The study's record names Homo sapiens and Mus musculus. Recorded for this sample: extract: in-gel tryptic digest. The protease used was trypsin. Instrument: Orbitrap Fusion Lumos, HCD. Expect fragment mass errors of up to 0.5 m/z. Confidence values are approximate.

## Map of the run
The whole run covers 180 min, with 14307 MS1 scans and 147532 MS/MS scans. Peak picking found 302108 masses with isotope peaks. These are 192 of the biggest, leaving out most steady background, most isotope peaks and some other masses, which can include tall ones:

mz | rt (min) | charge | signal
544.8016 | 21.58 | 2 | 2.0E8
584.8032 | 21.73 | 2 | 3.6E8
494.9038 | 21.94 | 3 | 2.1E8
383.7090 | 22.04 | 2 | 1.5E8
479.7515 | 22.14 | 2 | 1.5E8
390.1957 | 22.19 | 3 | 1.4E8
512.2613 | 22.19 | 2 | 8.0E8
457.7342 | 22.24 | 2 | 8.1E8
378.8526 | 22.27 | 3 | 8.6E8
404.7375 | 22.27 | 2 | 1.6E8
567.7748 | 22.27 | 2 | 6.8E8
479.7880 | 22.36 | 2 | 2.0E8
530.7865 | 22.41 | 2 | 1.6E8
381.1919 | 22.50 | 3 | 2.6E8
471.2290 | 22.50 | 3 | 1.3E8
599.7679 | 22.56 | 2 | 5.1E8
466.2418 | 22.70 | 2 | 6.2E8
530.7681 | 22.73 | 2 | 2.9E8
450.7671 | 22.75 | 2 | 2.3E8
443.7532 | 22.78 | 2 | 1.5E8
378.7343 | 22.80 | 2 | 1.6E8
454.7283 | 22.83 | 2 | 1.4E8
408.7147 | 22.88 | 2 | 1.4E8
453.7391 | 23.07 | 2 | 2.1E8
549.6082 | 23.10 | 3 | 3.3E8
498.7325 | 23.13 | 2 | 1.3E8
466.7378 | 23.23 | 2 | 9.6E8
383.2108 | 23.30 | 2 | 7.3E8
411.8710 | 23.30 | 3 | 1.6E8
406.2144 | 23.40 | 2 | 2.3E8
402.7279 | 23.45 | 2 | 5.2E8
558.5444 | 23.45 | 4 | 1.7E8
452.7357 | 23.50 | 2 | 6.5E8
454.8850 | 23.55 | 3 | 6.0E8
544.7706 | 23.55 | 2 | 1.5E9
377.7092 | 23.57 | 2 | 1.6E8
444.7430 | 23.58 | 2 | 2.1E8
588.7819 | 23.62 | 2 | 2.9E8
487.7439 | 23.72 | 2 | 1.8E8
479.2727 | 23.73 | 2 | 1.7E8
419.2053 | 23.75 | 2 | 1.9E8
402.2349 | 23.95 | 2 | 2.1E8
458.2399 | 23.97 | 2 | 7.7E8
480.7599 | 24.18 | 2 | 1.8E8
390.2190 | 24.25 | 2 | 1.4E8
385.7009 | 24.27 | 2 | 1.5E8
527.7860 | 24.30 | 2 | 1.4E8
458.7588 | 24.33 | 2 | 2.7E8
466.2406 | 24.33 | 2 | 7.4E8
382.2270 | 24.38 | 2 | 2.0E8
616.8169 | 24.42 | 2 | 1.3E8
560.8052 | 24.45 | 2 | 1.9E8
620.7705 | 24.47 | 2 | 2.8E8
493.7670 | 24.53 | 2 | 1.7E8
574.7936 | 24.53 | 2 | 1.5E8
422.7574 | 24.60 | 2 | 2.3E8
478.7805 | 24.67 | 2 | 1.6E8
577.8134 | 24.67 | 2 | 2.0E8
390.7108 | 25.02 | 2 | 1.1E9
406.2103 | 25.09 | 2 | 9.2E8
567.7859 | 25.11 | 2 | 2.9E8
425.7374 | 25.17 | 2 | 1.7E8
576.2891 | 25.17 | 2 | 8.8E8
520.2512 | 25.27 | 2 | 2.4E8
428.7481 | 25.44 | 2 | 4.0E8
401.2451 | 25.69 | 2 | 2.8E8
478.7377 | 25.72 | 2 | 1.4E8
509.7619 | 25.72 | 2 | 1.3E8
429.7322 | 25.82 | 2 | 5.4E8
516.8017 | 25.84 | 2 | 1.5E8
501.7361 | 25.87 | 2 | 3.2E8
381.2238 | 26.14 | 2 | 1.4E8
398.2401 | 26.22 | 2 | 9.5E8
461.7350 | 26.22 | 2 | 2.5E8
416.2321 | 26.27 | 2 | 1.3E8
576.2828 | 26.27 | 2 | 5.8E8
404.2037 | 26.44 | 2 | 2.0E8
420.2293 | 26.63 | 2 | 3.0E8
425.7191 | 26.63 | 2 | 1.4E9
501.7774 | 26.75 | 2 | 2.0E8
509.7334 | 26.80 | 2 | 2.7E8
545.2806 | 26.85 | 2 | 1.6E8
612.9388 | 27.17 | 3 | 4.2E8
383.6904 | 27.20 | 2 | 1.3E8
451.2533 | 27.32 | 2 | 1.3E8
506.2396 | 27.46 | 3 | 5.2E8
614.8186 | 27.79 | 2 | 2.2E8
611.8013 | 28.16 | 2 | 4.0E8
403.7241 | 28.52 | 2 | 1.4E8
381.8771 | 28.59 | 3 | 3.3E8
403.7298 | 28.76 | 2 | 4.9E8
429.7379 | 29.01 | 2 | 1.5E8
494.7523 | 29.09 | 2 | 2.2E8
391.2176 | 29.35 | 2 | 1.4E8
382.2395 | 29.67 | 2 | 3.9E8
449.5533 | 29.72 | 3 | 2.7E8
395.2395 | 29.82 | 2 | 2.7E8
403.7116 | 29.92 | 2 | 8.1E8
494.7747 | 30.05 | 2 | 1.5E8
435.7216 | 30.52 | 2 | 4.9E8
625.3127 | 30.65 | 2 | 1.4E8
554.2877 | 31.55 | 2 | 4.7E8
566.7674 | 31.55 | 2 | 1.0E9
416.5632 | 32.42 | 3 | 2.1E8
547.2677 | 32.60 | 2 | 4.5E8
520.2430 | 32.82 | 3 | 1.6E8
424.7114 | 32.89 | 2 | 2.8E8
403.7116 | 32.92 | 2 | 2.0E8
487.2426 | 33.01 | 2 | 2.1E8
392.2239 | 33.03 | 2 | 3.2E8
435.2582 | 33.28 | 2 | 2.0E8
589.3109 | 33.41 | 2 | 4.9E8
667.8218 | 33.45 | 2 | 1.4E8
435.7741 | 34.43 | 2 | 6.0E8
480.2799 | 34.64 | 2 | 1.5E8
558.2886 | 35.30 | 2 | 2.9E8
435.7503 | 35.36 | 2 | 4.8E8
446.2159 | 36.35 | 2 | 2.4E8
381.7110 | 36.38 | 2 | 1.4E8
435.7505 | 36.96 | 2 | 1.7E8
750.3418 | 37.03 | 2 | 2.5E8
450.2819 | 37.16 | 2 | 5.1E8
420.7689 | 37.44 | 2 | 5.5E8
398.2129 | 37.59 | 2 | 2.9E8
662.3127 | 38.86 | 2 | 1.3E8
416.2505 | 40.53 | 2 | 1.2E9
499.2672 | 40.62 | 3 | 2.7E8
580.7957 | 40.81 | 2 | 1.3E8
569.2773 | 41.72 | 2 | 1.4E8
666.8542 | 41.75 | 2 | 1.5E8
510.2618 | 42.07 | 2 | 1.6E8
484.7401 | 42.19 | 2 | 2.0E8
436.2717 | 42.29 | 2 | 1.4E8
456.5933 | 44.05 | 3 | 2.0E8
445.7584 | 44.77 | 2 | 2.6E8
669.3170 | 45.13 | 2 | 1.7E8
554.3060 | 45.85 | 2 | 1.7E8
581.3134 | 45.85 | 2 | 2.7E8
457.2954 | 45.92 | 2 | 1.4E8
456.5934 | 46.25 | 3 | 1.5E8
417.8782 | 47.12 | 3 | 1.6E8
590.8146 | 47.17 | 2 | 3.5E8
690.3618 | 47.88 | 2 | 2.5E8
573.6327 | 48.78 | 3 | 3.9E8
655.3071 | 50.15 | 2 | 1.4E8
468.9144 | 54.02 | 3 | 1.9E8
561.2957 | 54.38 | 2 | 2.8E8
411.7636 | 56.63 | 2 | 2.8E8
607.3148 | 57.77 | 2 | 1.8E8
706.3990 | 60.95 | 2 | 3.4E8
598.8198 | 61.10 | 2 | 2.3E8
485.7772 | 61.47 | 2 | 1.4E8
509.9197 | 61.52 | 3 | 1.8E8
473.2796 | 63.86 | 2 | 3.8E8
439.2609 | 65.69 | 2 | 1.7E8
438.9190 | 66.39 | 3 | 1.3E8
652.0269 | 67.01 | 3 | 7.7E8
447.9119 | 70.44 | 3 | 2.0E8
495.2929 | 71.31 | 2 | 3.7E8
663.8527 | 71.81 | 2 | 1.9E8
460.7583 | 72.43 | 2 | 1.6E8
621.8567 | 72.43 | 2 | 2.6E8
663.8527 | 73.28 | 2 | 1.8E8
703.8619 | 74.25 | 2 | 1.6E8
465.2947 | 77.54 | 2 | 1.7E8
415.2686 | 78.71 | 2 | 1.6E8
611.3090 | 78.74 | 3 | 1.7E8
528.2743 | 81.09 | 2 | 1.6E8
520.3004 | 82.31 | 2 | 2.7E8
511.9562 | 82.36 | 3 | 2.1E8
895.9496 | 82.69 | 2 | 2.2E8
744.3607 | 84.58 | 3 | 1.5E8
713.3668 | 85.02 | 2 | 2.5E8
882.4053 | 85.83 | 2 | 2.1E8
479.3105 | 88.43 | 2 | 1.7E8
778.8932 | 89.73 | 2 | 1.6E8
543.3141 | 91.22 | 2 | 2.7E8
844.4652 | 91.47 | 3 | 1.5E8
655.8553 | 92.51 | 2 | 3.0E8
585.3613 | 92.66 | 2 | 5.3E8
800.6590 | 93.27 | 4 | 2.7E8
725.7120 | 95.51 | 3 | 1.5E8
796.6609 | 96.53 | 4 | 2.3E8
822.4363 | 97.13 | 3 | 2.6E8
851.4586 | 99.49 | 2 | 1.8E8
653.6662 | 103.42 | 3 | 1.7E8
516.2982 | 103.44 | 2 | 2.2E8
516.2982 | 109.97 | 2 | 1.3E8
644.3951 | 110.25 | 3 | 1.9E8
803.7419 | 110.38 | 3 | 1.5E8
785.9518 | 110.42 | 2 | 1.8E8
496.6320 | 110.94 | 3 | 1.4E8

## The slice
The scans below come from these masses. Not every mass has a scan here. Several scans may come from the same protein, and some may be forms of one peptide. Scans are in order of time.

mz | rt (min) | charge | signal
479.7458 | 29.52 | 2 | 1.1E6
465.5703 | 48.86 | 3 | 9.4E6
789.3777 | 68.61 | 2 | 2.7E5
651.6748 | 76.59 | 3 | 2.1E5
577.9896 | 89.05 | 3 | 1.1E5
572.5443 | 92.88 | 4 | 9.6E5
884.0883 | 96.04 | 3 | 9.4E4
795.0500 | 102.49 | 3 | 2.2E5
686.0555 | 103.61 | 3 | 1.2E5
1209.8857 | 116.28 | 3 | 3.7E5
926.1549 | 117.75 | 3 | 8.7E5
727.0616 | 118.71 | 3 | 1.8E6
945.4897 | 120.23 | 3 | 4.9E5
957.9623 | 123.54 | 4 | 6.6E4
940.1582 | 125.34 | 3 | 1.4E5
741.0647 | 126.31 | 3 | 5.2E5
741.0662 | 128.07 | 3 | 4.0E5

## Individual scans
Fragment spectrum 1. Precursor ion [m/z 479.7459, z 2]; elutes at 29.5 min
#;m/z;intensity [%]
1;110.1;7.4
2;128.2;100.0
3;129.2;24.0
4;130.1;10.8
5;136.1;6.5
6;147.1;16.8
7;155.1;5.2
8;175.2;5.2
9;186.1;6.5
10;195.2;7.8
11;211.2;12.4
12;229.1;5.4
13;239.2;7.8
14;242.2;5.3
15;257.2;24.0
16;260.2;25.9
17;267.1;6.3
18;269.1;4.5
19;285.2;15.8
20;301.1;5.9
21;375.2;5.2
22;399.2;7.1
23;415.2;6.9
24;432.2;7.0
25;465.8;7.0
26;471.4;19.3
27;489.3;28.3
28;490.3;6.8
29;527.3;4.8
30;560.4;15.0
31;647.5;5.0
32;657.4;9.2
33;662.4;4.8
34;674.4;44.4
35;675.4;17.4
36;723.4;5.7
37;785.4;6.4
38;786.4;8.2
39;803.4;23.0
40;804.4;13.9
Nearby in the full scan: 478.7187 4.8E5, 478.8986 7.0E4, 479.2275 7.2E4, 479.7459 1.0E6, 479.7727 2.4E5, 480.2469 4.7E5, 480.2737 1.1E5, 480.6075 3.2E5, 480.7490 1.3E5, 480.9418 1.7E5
Proposed peptide: [Acetyl]-LENAGGDLK (high, 85%); alternatively another sequence or form (very low, 15%)
Ion assignments:
128.2: a1
674.4: y7
489.3: y5
260.2: y2
257.2: a2
803.4: y8
675.4: y7 13C
147.1: y1
285.2: b2
560.4: y6
804.4: y8 13C
657.4: y7-NH3
786.4: y8-NH3
399.2: b3
432.2: y4
415.2: y4-NH3
490.3: y5 13C
785.4: y8-H2O
267.1: b2-H2O
242.2: y2-H2O
375.2: y3
527.3: b5

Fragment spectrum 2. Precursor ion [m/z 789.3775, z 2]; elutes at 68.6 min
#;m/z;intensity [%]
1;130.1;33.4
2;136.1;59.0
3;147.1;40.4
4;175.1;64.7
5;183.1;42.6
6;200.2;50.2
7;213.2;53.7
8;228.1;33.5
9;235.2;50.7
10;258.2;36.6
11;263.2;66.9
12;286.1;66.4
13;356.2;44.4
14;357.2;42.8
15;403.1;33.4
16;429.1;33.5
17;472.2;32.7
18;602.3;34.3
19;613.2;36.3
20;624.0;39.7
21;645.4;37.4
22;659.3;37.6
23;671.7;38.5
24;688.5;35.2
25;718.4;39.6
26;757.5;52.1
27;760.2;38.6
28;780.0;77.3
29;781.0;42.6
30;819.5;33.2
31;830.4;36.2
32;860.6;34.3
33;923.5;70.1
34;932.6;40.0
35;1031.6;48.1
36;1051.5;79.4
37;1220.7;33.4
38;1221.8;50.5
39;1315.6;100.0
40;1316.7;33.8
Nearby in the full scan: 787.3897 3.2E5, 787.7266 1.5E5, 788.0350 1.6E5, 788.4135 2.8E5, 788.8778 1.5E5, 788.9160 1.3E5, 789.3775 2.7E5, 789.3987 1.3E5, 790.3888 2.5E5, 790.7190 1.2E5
Proposed peptide: YVTYQYDLELDR (very high, 99%)
Ion assignments:
1315.6: y10
1051.5: y8
923.5: y7
263.2: b2
175.1: y1
235.2: a2
760.2: y6
645.4: y5
1316.7: y10 13C
403.1: y3

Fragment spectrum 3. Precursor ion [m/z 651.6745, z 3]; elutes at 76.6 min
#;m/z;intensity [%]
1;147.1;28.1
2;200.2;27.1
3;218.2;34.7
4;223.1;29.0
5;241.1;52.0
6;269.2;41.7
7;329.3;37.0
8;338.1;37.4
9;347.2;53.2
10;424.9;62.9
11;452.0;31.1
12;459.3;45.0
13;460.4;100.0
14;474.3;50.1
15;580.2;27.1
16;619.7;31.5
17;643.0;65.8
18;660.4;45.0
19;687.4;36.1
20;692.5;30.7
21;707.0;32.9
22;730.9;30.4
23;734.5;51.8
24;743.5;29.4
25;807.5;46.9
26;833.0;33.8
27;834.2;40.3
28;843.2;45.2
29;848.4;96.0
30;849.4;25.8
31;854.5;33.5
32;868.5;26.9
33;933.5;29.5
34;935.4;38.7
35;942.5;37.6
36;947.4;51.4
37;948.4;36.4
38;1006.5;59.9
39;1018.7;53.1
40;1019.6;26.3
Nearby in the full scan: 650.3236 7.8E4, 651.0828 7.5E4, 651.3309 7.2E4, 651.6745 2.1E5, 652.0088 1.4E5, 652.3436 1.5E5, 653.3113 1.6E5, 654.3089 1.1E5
Proposed peptide: [Acetyl]-ILEAHQNVAQM[Oxidation]SLIEAK (low, 60%); alternatively another sequence or form (low, 40%)
Ion assignments:
460.4: y4
848.4: b7
424.9: b7²⁺
1006.5: y9
347.2: y3
1018.7: b9
241.1: a2
734.5: b6
947.4: b8
474.3: b8²⁺
807.5: y7
843.2: y15²⁺
660.4: y6
269.2: b2
935.4: y8
948.4: b8 13C
218.2: y2
147.1: y1
200.2: y2-H2O
868.5: b15²⁺
1019.6: b9 13C
849.4: b7 13C

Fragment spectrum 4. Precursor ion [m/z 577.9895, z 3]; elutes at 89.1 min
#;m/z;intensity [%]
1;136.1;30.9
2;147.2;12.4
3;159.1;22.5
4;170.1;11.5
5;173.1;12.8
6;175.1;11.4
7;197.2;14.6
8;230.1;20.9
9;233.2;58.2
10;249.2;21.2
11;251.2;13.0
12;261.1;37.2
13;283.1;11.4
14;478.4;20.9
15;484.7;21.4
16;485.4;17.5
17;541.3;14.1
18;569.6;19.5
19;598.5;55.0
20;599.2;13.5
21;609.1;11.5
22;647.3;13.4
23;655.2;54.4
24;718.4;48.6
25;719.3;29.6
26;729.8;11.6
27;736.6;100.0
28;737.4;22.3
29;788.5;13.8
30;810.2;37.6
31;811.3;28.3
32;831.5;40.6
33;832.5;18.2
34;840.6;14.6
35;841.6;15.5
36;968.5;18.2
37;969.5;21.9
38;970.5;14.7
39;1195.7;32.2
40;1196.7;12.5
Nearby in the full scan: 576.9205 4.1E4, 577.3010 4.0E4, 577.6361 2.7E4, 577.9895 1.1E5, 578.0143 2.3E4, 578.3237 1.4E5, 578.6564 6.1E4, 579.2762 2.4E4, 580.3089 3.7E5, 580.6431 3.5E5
Proposed peptide: IFYIGGLHIATNSGIR (very high, 99%)
Ion assignments:
736.6: y14²⁺
233.2: a2
598.5: y12²⁺
655.2: y13²⁺
718.4: y7
831.5: y8
810.2: y15²⁺
261.1: b2
1195.7: y12
136.1: Imm-Y
719.3: y7 13C
484.7: y9²⁺
968.5: y9
832.5: y8 13C
541.3: y10²⁺
647.3: y6
173.1: y3²⁺
1196.7: y12 13C
175.1: y1

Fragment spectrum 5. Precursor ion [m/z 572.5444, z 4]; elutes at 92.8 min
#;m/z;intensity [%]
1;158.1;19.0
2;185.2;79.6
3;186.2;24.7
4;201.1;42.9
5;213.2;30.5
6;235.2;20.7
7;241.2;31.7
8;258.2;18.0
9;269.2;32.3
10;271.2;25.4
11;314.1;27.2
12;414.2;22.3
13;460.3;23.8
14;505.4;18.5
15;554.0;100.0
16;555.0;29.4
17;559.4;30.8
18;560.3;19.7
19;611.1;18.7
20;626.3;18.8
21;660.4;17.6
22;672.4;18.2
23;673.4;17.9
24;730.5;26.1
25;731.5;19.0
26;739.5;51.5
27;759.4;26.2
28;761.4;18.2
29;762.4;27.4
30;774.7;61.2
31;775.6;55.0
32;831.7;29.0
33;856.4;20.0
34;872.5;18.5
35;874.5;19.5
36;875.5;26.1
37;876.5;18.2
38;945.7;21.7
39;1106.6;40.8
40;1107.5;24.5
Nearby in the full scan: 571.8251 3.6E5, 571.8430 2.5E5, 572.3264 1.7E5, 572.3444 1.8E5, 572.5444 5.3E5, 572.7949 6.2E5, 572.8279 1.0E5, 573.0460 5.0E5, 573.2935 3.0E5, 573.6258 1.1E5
Proposed peptide: LVNAC[Nethylmaleimide]LAEELPHIHAFEQK (high, 90%)
Ion assignments:
554.0: y9²⁺
185.2: a2
774.7: y13²⁺
739.5: y12²⁺ or b6
1106.6: y9
213.2: b2
831.7: y14²⁺
759.4: y6
730.5: y12-H2O²⁺
1107.5: y9 13C
945.7: y15²⁺
626.3: b5
505.4: y8²⁺
872.5: y7
258.2: y2-NH3

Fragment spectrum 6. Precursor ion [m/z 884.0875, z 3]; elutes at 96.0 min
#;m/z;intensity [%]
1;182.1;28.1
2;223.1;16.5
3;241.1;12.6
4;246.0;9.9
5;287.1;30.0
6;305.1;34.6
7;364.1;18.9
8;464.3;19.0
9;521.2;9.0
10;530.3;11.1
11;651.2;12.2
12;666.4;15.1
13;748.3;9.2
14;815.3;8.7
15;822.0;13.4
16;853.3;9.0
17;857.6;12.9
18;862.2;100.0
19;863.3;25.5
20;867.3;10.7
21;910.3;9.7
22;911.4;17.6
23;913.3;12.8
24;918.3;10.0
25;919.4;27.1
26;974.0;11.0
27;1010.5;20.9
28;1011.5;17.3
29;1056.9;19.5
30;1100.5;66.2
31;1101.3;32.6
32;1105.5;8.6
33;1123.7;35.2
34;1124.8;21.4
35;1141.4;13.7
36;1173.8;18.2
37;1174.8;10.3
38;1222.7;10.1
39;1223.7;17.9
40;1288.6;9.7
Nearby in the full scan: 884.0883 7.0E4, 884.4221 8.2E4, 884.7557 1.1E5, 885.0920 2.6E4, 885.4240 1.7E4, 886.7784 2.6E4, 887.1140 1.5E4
Proposed peptide: [Acetyl]-DM[Oxidation]FSFEIPEHHVIVSASSDGFIK (moderate, 75%); alternatively another sequence or form (very low, 25%)
Ion assignments:
862.2: y16²⁺
1100.5: y20²⁺
1123.7: y11
305.1: b2
287.1: b2-H2O
1124.8: y11 13C
1010.5: y10
1056.9: y19²⁺
464.3: y4
1173.8: y21²⁺
911.4: y9
666.4: y6
974.0: y18-H2O²⁺
1222.7: y12
910.3: b7-H2O
521.2: b4-H2O
815.3: b6

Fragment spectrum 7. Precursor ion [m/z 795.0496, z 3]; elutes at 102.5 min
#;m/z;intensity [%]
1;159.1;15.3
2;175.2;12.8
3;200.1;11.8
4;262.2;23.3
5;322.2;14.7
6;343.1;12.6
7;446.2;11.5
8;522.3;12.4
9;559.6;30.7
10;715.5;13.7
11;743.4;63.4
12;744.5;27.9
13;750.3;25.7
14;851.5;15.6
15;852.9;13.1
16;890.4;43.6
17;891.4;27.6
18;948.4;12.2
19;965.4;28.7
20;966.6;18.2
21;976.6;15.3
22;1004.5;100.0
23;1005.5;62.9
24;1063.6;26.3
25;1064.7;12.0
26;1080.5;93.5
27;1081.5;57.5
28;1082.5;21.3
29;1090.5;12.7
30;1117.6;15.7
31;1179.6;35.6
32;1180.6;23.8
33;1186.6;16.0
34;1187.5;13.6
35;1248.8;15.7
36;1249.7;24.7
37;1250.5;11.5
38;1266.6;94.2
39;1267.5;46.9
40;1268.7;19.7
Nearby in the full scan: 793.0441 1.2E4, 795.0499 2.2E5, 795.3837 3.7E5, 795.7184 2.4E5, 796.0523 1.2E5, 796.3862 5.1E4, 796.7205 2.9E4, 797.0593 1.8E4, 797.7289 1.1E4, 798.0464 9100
Proposed peptide: SVREDGVFNISVDNTC[Nethylmaleimide]SLFR (very high, 99%)
Ion assignments:
1004.5: b9
1266.6: y10
1080.5: y8
743.4: b7
1005.5: b9 13C
1081.5: y8 13C
1267.5: y10 13C
890.4: b8
1179.6: y9
559.6: b10²⁺
965.4: y7
744.5: b7 13C
891.4: b8 13C
1063.6: y8-NH3
750.3: y5
1180.6: y9 13C
966.6: y7 13C
1186.6: b11-H2O
1117.6: b10
851.5: y6
159.1: a2
322.2: y2
1187.5: b11-H2O 13C
175.2: y1
1090.5: y18-NH3²⁺ or y18-H2O²⁺
343.1: b3
522.3: y4
1064.7: y8-NH3 13C

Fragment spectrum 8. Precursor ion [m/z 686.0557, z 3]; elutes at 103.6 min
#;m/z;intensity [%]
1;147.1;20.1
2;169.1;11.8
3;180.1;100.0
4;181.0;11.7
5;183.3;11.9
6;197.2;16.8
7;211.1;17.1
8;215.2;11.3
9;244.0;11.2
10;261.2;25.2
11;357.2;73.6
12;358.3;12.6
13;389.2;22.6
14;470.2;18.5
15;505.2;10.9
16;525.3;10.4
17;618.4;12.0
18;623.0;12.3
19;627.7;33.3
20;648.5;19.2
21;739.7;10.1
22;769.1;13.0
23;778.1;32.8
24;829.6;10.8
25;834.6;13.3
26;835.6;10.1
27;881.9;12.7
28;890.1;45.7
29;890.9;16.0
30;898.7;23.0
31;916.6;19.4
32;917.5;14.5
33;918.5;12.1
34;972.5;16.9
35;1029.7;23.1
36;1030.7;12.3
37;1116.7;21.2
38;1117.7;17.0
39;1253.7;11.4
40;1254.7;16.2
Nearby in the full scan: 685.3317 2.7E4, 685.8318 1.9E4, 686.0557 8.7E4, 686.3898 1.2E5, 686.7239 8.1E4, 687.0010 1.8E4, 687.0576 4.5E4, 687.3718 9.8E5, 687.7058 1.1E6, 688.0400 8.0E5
Proposed peptide: LM[Oxidation]QITSLHSLN[Deamidated]AFLLPIK (high, 90%)
Ion assignments:
357.2: y3
627.7: y11²⁺
778.1: y14²⁺
261.2: b2
1029.7: y9
898.7: y16²⁺
389.2: b3
1116.7: y10
147.1: y1
916.6: y8
648.5: y17³⁺
470.2: y4
1117.7: y10 13C
972.5: y17²⁺
917.5: y8 13C
834.6: y15²⁺
769.1: y14-H2O²⁺
358.3: y3 13C
1030.7: y9 13C
618.4: y11-H2O²⁺
1253.7: y11

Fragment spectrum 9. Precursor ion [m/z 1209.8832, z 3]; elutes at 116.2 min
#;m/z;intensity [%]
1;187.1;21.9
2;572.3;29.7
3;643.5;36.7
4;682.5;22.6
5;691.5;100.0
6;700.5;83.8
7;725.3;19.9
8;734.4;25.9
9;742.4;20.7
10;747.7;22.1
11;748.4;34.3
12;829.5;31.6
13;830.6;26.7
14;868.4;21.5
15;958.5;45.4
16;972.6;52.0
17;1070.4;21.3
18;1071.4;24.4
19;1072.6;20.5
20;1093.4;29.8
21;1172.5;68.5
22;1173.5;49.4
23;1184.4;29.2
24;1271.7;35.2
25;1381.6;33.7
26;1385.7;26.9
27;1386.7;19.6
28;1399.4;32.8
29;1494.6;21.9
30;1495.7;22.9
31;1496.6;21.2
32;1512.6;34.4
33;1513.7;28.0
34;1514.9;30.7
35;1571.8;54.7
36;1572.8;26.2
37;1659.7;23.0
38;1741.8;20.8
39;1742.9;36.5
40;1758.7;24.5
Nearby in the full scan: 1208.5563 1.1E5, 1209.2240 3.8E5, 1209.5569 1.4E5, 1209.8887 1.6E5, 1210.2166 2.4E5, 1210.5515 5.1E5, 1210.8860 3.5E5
Proposed peptide: unknown

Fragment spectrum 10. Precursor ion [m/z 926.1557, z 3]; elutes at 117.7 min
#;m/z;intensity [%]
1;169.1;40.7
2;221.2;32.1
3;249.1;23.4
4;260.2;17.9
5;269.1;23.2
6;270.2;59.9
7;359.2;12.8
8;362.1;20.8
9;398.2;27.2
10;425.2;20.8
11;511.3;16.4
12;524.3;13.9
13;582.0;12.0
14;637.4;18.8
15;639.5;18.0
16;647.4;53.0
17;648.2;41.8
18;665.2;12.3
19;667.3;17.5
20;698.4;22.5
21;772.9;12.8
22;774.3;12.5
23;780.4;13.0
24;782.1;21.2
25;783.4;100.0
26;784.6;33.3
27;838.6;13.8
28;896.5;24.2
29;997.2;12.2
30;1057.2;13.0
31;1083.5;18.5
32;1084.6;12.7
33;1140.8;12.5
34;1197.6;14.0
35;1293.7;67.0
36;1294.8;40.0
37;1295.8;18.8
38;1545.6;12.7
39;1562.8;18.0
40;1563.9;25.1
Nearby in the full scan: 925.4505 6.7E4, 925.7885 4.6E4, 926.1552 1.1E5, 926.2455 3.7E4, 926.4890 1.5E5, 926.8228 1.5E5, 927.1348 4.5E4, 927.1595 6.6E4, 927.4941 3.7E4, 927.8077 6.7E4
Proposed peptide: TFITSDFMTGIPATPGNEIPVEVVLK (high, 90%)
Ion assignments:
783.4: y7
1293.7: y12
1294.8: y12 13C
784.6: y7 13C
221.2: a2
896.5: y8
249.1: b2
782.1: y15²⁺ or b15-H2O²⁺
362.1: b3
637.4: a6
1083.5: b10-H2O
1562.8: y15
260.2: y2
1197.6: b11-NH3
838.6: y16²⁺
359.2: y3
772.9: y15-H2O²⁺
1084.6: b10-H2O 13C
665.2: b6

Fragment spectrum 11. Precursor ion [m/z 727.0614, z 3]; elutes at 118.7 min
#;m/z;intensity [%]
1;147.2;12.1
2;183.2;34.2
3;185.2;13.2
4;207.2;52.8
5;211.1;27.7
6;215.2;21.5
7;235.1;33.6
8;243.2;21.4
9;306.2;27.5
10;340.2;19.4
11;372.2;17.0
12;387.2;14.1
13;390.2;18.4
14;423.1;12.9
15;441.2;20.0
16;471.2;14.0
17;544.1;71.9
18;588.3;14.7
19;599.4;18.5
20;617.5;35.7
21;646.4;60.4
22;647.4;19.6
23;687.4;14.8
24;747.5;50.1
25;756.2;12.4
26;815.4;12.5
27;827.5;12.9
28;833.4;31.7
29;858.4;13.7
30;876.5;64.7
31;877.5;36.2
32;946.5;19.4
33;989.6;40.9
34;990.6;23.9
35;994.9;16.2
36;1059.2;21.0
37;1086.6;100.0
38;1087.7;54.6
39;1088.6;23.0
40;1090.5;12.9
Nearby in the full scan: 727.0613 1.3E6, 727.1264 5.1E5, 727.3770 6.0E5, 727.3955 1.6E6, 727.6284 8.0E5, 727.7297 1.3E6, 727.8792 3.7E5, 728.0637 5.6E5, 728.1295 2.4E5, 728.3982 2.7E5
Proposed peptide: ELFVQSEIFPLETPAFAIK (very high, 99%)
Ion assignments:
1086.6: y10
544.1: y10²⁺
876.5: y8
646.4: y6
1087.7: y10 13C
747.5: y7
989.6: y9
877.5: y8 13C
617.5: y11²⁺
833.4: b7
990.6: y9 13C
215.2: a2
243.2: b2
647.4: y6 13C
946.5: b8
599.4: b5-H2O
390.2: b3
372.2: b3-H2O
687.4: b6-NH3
471.2: b4-H2O
858.4: y8-H2O
815.4: b7-H2O
147.2: y1

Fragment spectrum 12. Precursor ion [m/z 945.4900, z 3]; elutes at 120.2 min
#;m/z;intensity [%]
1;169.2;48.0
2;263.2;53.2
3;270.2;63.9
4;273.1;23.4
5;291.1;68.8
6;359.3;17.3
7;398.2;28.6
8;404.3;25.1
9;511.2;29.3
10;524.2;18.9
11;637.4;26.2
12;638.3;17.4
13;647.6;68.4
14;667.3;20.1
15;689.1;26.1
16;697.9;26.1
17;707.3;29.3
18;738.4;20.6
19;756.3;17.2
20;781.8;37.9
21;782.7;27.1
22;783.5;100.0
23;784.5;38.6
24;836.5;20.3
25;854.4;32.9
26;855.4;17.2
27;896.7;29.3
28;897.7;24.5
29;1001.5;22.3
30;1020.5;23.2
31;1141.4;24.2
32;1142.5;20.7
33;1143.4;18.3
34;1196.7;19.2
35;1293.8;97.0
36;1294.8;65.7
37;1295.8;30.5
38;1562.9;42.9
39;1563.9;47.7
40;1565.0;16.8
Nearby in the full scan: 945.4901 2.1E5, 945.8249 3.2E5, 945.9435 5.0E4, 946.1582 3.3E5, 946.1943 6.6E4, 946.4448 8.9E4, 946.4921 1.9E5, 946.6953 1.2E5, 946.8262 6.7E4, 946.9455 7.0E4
Proposed peptide: [Acetyl]-TFITSDFM[Oxidation]TGIPATPGNEIPVEVVLK (very low, 35%); alternatively another sequence or form (moderate, 65%)
Ion assignments:
783.5: y7
1293.8: y12
291.1: b2
647.6: y12²⁺
1294.8: y12 13C
263.2: a2
1563.9: y15 13C
1562.9: y15
784.5: y7 13C
781.8: y15²⁺
854.4: b7
707.3: b6
896.7: y8
689.1: y13-H2O²⁺
697.9: y13²⁺
404.3: b3
1141.4: b10-H2O
273.1: b2-H2O
1001.5: b8
1142.5: b10-H2O 13C
1196.7: y11
359.3: y3
855.4: b7 13C

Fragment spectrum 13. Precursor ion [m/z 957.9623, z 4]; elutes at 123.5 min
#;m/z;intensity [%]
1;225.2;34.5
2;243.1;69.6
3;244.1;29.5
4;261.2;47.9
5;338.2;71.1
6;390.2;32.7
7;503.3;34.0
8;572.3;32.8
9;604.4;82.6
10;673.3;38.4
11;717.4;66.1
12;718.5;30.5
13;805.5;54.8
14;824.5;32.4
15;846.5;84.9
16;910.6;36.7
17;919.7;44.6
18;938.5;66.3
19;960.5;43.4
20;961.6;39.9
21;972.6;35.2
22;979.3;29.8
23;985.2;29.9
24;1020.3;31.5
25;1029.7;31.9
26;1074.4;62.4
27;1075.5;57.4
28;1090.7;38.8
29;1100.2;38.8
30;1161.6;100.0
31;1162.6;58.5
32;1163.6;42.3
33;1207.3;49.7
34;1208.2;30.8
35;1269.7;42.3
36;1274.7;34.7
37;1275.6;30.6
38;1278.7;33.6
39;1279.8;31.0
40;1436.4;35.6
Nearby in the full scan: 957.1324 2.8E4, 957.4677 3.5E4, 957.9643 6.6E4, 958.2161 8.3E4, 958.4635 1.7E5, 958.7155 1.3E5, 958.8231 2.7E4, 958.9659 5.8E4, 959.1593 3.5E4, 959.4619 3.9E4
Proposed peptide: [Acetyl]-LSIMTSENHLNNSDKEVDEVDAALSDLEITLEGGK (very low, 30%); alternatively another sequence or form (moderate, 70%)
Ion assignments:
1161.6: y11
846.5: y8
604.4: y6
338.2: b3-H2O or b6²⁺
243.1: b2
938.5: y18²⁺
717.4: y7
1074.4: y10
1162.6: y11 13C
1207.3: b21²⁺
261.2: y3
1100.2: b19²⁺
1274.7: y12
503.3: y5
390.2: y4
1275.6: y12 13C
718.5: y7 13C
979.3: y19-NH3²⁺

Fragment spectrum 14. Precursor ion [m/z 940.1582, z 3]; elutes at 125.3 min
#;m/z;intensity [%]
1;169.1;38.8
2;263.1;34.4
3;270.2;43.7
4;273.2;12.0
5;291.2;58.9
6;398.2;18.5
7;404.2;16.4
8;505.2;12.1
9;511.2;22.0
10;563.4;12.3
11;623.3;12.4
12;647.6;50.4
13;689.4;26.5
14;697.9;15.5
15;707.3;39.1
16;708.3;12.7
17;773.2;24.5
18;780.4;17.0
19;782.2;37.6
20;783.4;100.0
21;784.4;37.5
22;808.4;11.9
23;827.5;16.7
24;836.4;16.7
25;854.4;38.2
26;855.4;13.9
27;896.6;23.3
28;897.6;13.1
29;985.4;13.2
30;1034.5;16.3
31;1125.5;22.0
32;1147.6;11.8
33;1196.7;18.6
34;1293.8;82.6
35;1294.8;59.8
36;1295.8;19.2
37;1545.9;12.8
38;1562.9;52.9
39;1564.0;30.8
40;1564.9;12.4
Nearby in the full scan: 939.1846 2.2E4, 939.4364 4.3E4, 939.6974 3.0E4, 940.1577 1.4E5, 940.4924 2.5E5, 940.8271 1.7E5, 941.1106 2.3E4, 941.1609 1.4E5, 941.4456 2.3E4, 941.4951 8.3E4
Proposed peptide: [Acetyl]-TFITSDFMTGIPATPGNEIPVEVVLK (low, 40%); alternatively another sequence or form (low, 60%)
Ion assignments:
783.4: y7
1293.8: y12
1294.8: y12 13C
291.2: b2
1562.9: y15
647.6: y12²⁺
707.3: b6
854.4: b7
782.2: y15²⁺
784.4: y7 13C
263.1: a2
1564.0: y15 13C
773.2: y15-H2O²⁺
896.6: y8
1125.5: b10-H2O
1196.7: y11
836.4: b7-H2O
404.2: b3
697.9: y13²⁺
855.4: b7 13C
985.4: b8
1545.9: y15-NH3
708.3: b6 13C
505.2: b4
273.2: b2-H2O

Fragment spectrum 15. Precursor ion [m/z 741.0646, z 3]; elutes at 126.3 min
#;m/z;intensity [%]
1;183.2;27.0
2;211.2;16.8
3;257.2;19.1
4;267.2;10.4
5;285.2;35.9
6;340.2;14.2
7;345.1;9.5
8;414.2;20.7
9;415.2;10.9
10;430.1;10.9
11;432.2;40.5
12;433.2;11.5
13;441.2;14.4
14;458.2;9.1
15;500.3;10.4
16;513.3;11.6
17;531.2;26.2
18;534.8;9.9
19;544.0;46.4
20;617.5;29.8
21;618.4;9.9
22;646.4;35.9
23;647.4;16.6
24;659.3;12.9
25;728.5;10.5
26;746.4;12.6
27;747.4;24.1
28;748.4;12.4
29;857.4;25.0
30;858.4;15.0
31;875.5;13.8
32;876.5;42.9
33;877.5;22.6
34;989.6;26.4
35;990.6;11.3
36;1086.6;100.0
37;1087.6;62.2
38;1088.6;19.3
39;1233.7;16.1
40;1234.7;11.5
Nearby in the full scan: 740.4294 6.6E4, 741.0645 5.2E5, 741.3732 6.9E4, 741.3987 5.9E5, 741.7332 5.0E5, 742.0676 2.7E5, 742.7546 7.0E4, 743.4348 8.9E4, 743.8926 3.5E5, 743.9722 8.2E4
Compared with scan 11, the neutral mass is about 42.01 Da heavier. Recurring here: scan 11's y6, y7, y8, y9, y10, y10²⁺ and y11²⁺. Moved by the same mass: scan 11's b2 to 285.2, b3 to 432.2, b7 to 875.5.
Proposed peptide: [Acetyl]-ELFVQSEIFPLETPAFAIK (moderate, 80%); alternatively another sequence or form (very low, 20%)
Ion assignments:
1086.6: y10
1087.6: y10 13C
544.0: y10²⁺
876.5: y8
432.2: b3
285.2: b2
646.4: y6
617.5: y11²⁺
989.6: y9
531.2: b4
857.4: b7-H2O
747.4: y7
877.5: y8 13C
414.2: b3-H2O
257.2: a2
647.4: y6 13C
1233.7: y11
875.5: b7
659.3: b5
746.4: b6
748.4: y7 13C
513.3: b4-H2O
433.2: b3 13C
1234.7: y11 13C
990.6: y9 13C
728.5: b6-H2O
267.2: b2-H2O
534.8: y10-H2O²⁺

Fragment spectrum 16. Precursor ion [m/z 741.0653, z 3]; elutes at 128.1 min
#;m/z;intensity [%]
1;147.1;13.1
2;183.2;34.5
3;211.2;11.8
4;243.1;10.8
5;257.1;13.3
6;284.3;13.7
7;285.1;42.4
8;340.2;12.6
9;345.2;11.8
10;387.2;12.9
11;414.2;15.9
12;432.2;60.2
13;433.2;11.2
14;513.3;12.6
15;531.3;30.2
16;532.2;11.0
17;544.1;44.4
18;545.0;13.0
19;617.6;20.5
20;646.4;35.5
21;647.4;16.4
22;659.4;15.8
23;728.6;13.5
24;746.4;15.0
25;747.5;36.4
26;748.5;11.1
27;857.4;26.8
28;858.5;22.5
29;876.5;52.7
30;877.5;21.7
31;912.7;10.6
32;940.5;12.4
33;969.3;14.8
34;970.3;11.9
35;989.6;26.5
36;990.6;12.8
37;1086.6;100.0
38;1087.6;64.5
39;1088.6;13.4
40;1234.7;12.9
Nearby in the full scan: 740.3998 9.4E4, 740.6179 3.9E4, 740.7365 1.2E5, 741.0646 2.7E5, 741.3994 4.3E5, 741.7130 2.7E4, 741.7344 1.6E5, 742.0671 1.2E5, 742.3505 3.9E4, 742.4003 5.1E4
Against scan 11, this peptide measures about 42.01 Da heavier. The peaks in common include that scan's y1, y6, y7, y8, y9, y10, y10²⁺ and y11²⁺. Moved by the same mass: that scan's b2 to 285.1, b3 to 432.2.
Proposed peptide: [Acetyl]-ELFVQSEIFPLETPAFAIK (high, 85%); alternatively another sequence or form (very low, 15%)
Ion assignments:
1086.6: y10
1087.6: y10 13C
432.2: b3
876.5: y8
544.1: y10²⁺
285.1: b2
747.5: y7
646.4: y6
531.3: b4
857.4: b7-H2O
989.6: y9
877.5: y8 13C
617.6: y11²⁺
647.4: y6 13C
414.2: b3-H2O
659.4: b5
746.4: b6
969.3: y17²⁺
257.1: a2
147.1: y1
990.6: y9 13C
513.3: b4-H2O
433.2: b3 13C
748.5: y7 13C
532.2: b4 13C
243.1: y2-NH3

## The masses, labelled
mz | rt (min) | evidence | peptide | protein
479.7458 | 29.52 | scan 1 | [Acetyl]-LENAGGDLK | GMPS
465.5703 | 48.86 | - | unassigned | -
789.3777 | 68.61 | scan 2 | YVTYQYDLELDR | KBTBD2
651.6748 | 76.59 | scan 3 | [Acetyl]-ILEAHQNVAQM[Oxidation]SLIEAK (uncertain) | FERMT2, if the peptide is right
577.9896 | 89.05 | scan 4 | IFYIGGLHIATNSGIR | KBTBD2
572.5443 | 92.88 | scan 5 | LVNAC[Nethylmaleimide]LAEELPHIHAFEQK | BOLA2
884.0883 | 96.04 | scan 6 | [Acetyl]-DM[Oxidation]FSFEIPEHHVIVSASSDGFIK (uncertain) | PAK1IP1, if the peptide is right
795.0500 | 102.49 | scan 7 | SVREDGVFNISVDNTC[Nethylmaleimide]SLFR | GMPS
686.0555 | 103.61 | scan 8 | LM[Oxidation]QITSLHSLN[Deamidated]AFLLPIK | GMPS
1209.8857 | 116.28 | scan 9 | unassigned | -
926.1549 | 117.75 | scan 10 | TFITSDFMTGIPATPGNEIPVEVVLK | GMPS
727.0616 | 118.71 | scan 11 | ELFVQSEIFPLETPAFAIK | GMPS
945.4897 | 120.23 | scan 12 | [Acetyl]-TFITSDFM[Oxidation]TGIPATPGNEIPVEVVLK (only a guess) | GMPS, if the peptide is right
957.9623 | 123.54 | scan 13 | [Acetyl]-LSIMTSENHLNNSDKEVDEVDAALSDLEITLEGGK (only a guess) | FERMT2, if the peptide is right
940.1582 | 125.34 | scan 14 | [Acetyl]-TFITSDFMTGIPATPGNEIPVEVVLK (only a guess) | GMPS, if the peptide is right
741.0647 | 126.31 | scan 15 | [Acetyl]-ELFVQSEIFPLETPAFAIK (uncertain) | GMPS, if the peptide is right
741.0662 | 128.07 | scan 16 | [Acetyl]-ELFVQSEIFPLETPAFAIK | GMPS

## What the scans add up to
- Scans 1, 7, 8, 10, 11 and 16: 5 peptides of GMP synthase [glutamine-hydrolyzing] (GMPS, P49915, Homo sapiens). These scans cover residues 10-18, 47-65, 122-141, 498-515 and 639-664 of its 693 residues. Scans 12, 14 and 15 may belong here too.
- Scans 2 and 4: 2 peptides of Kelch repeat and BTB domain-containing protein 2 (KBTBD2, Q8IY47, Homo sapiens). These scans cover residues 471-486 and 549-560 of its 623 residues.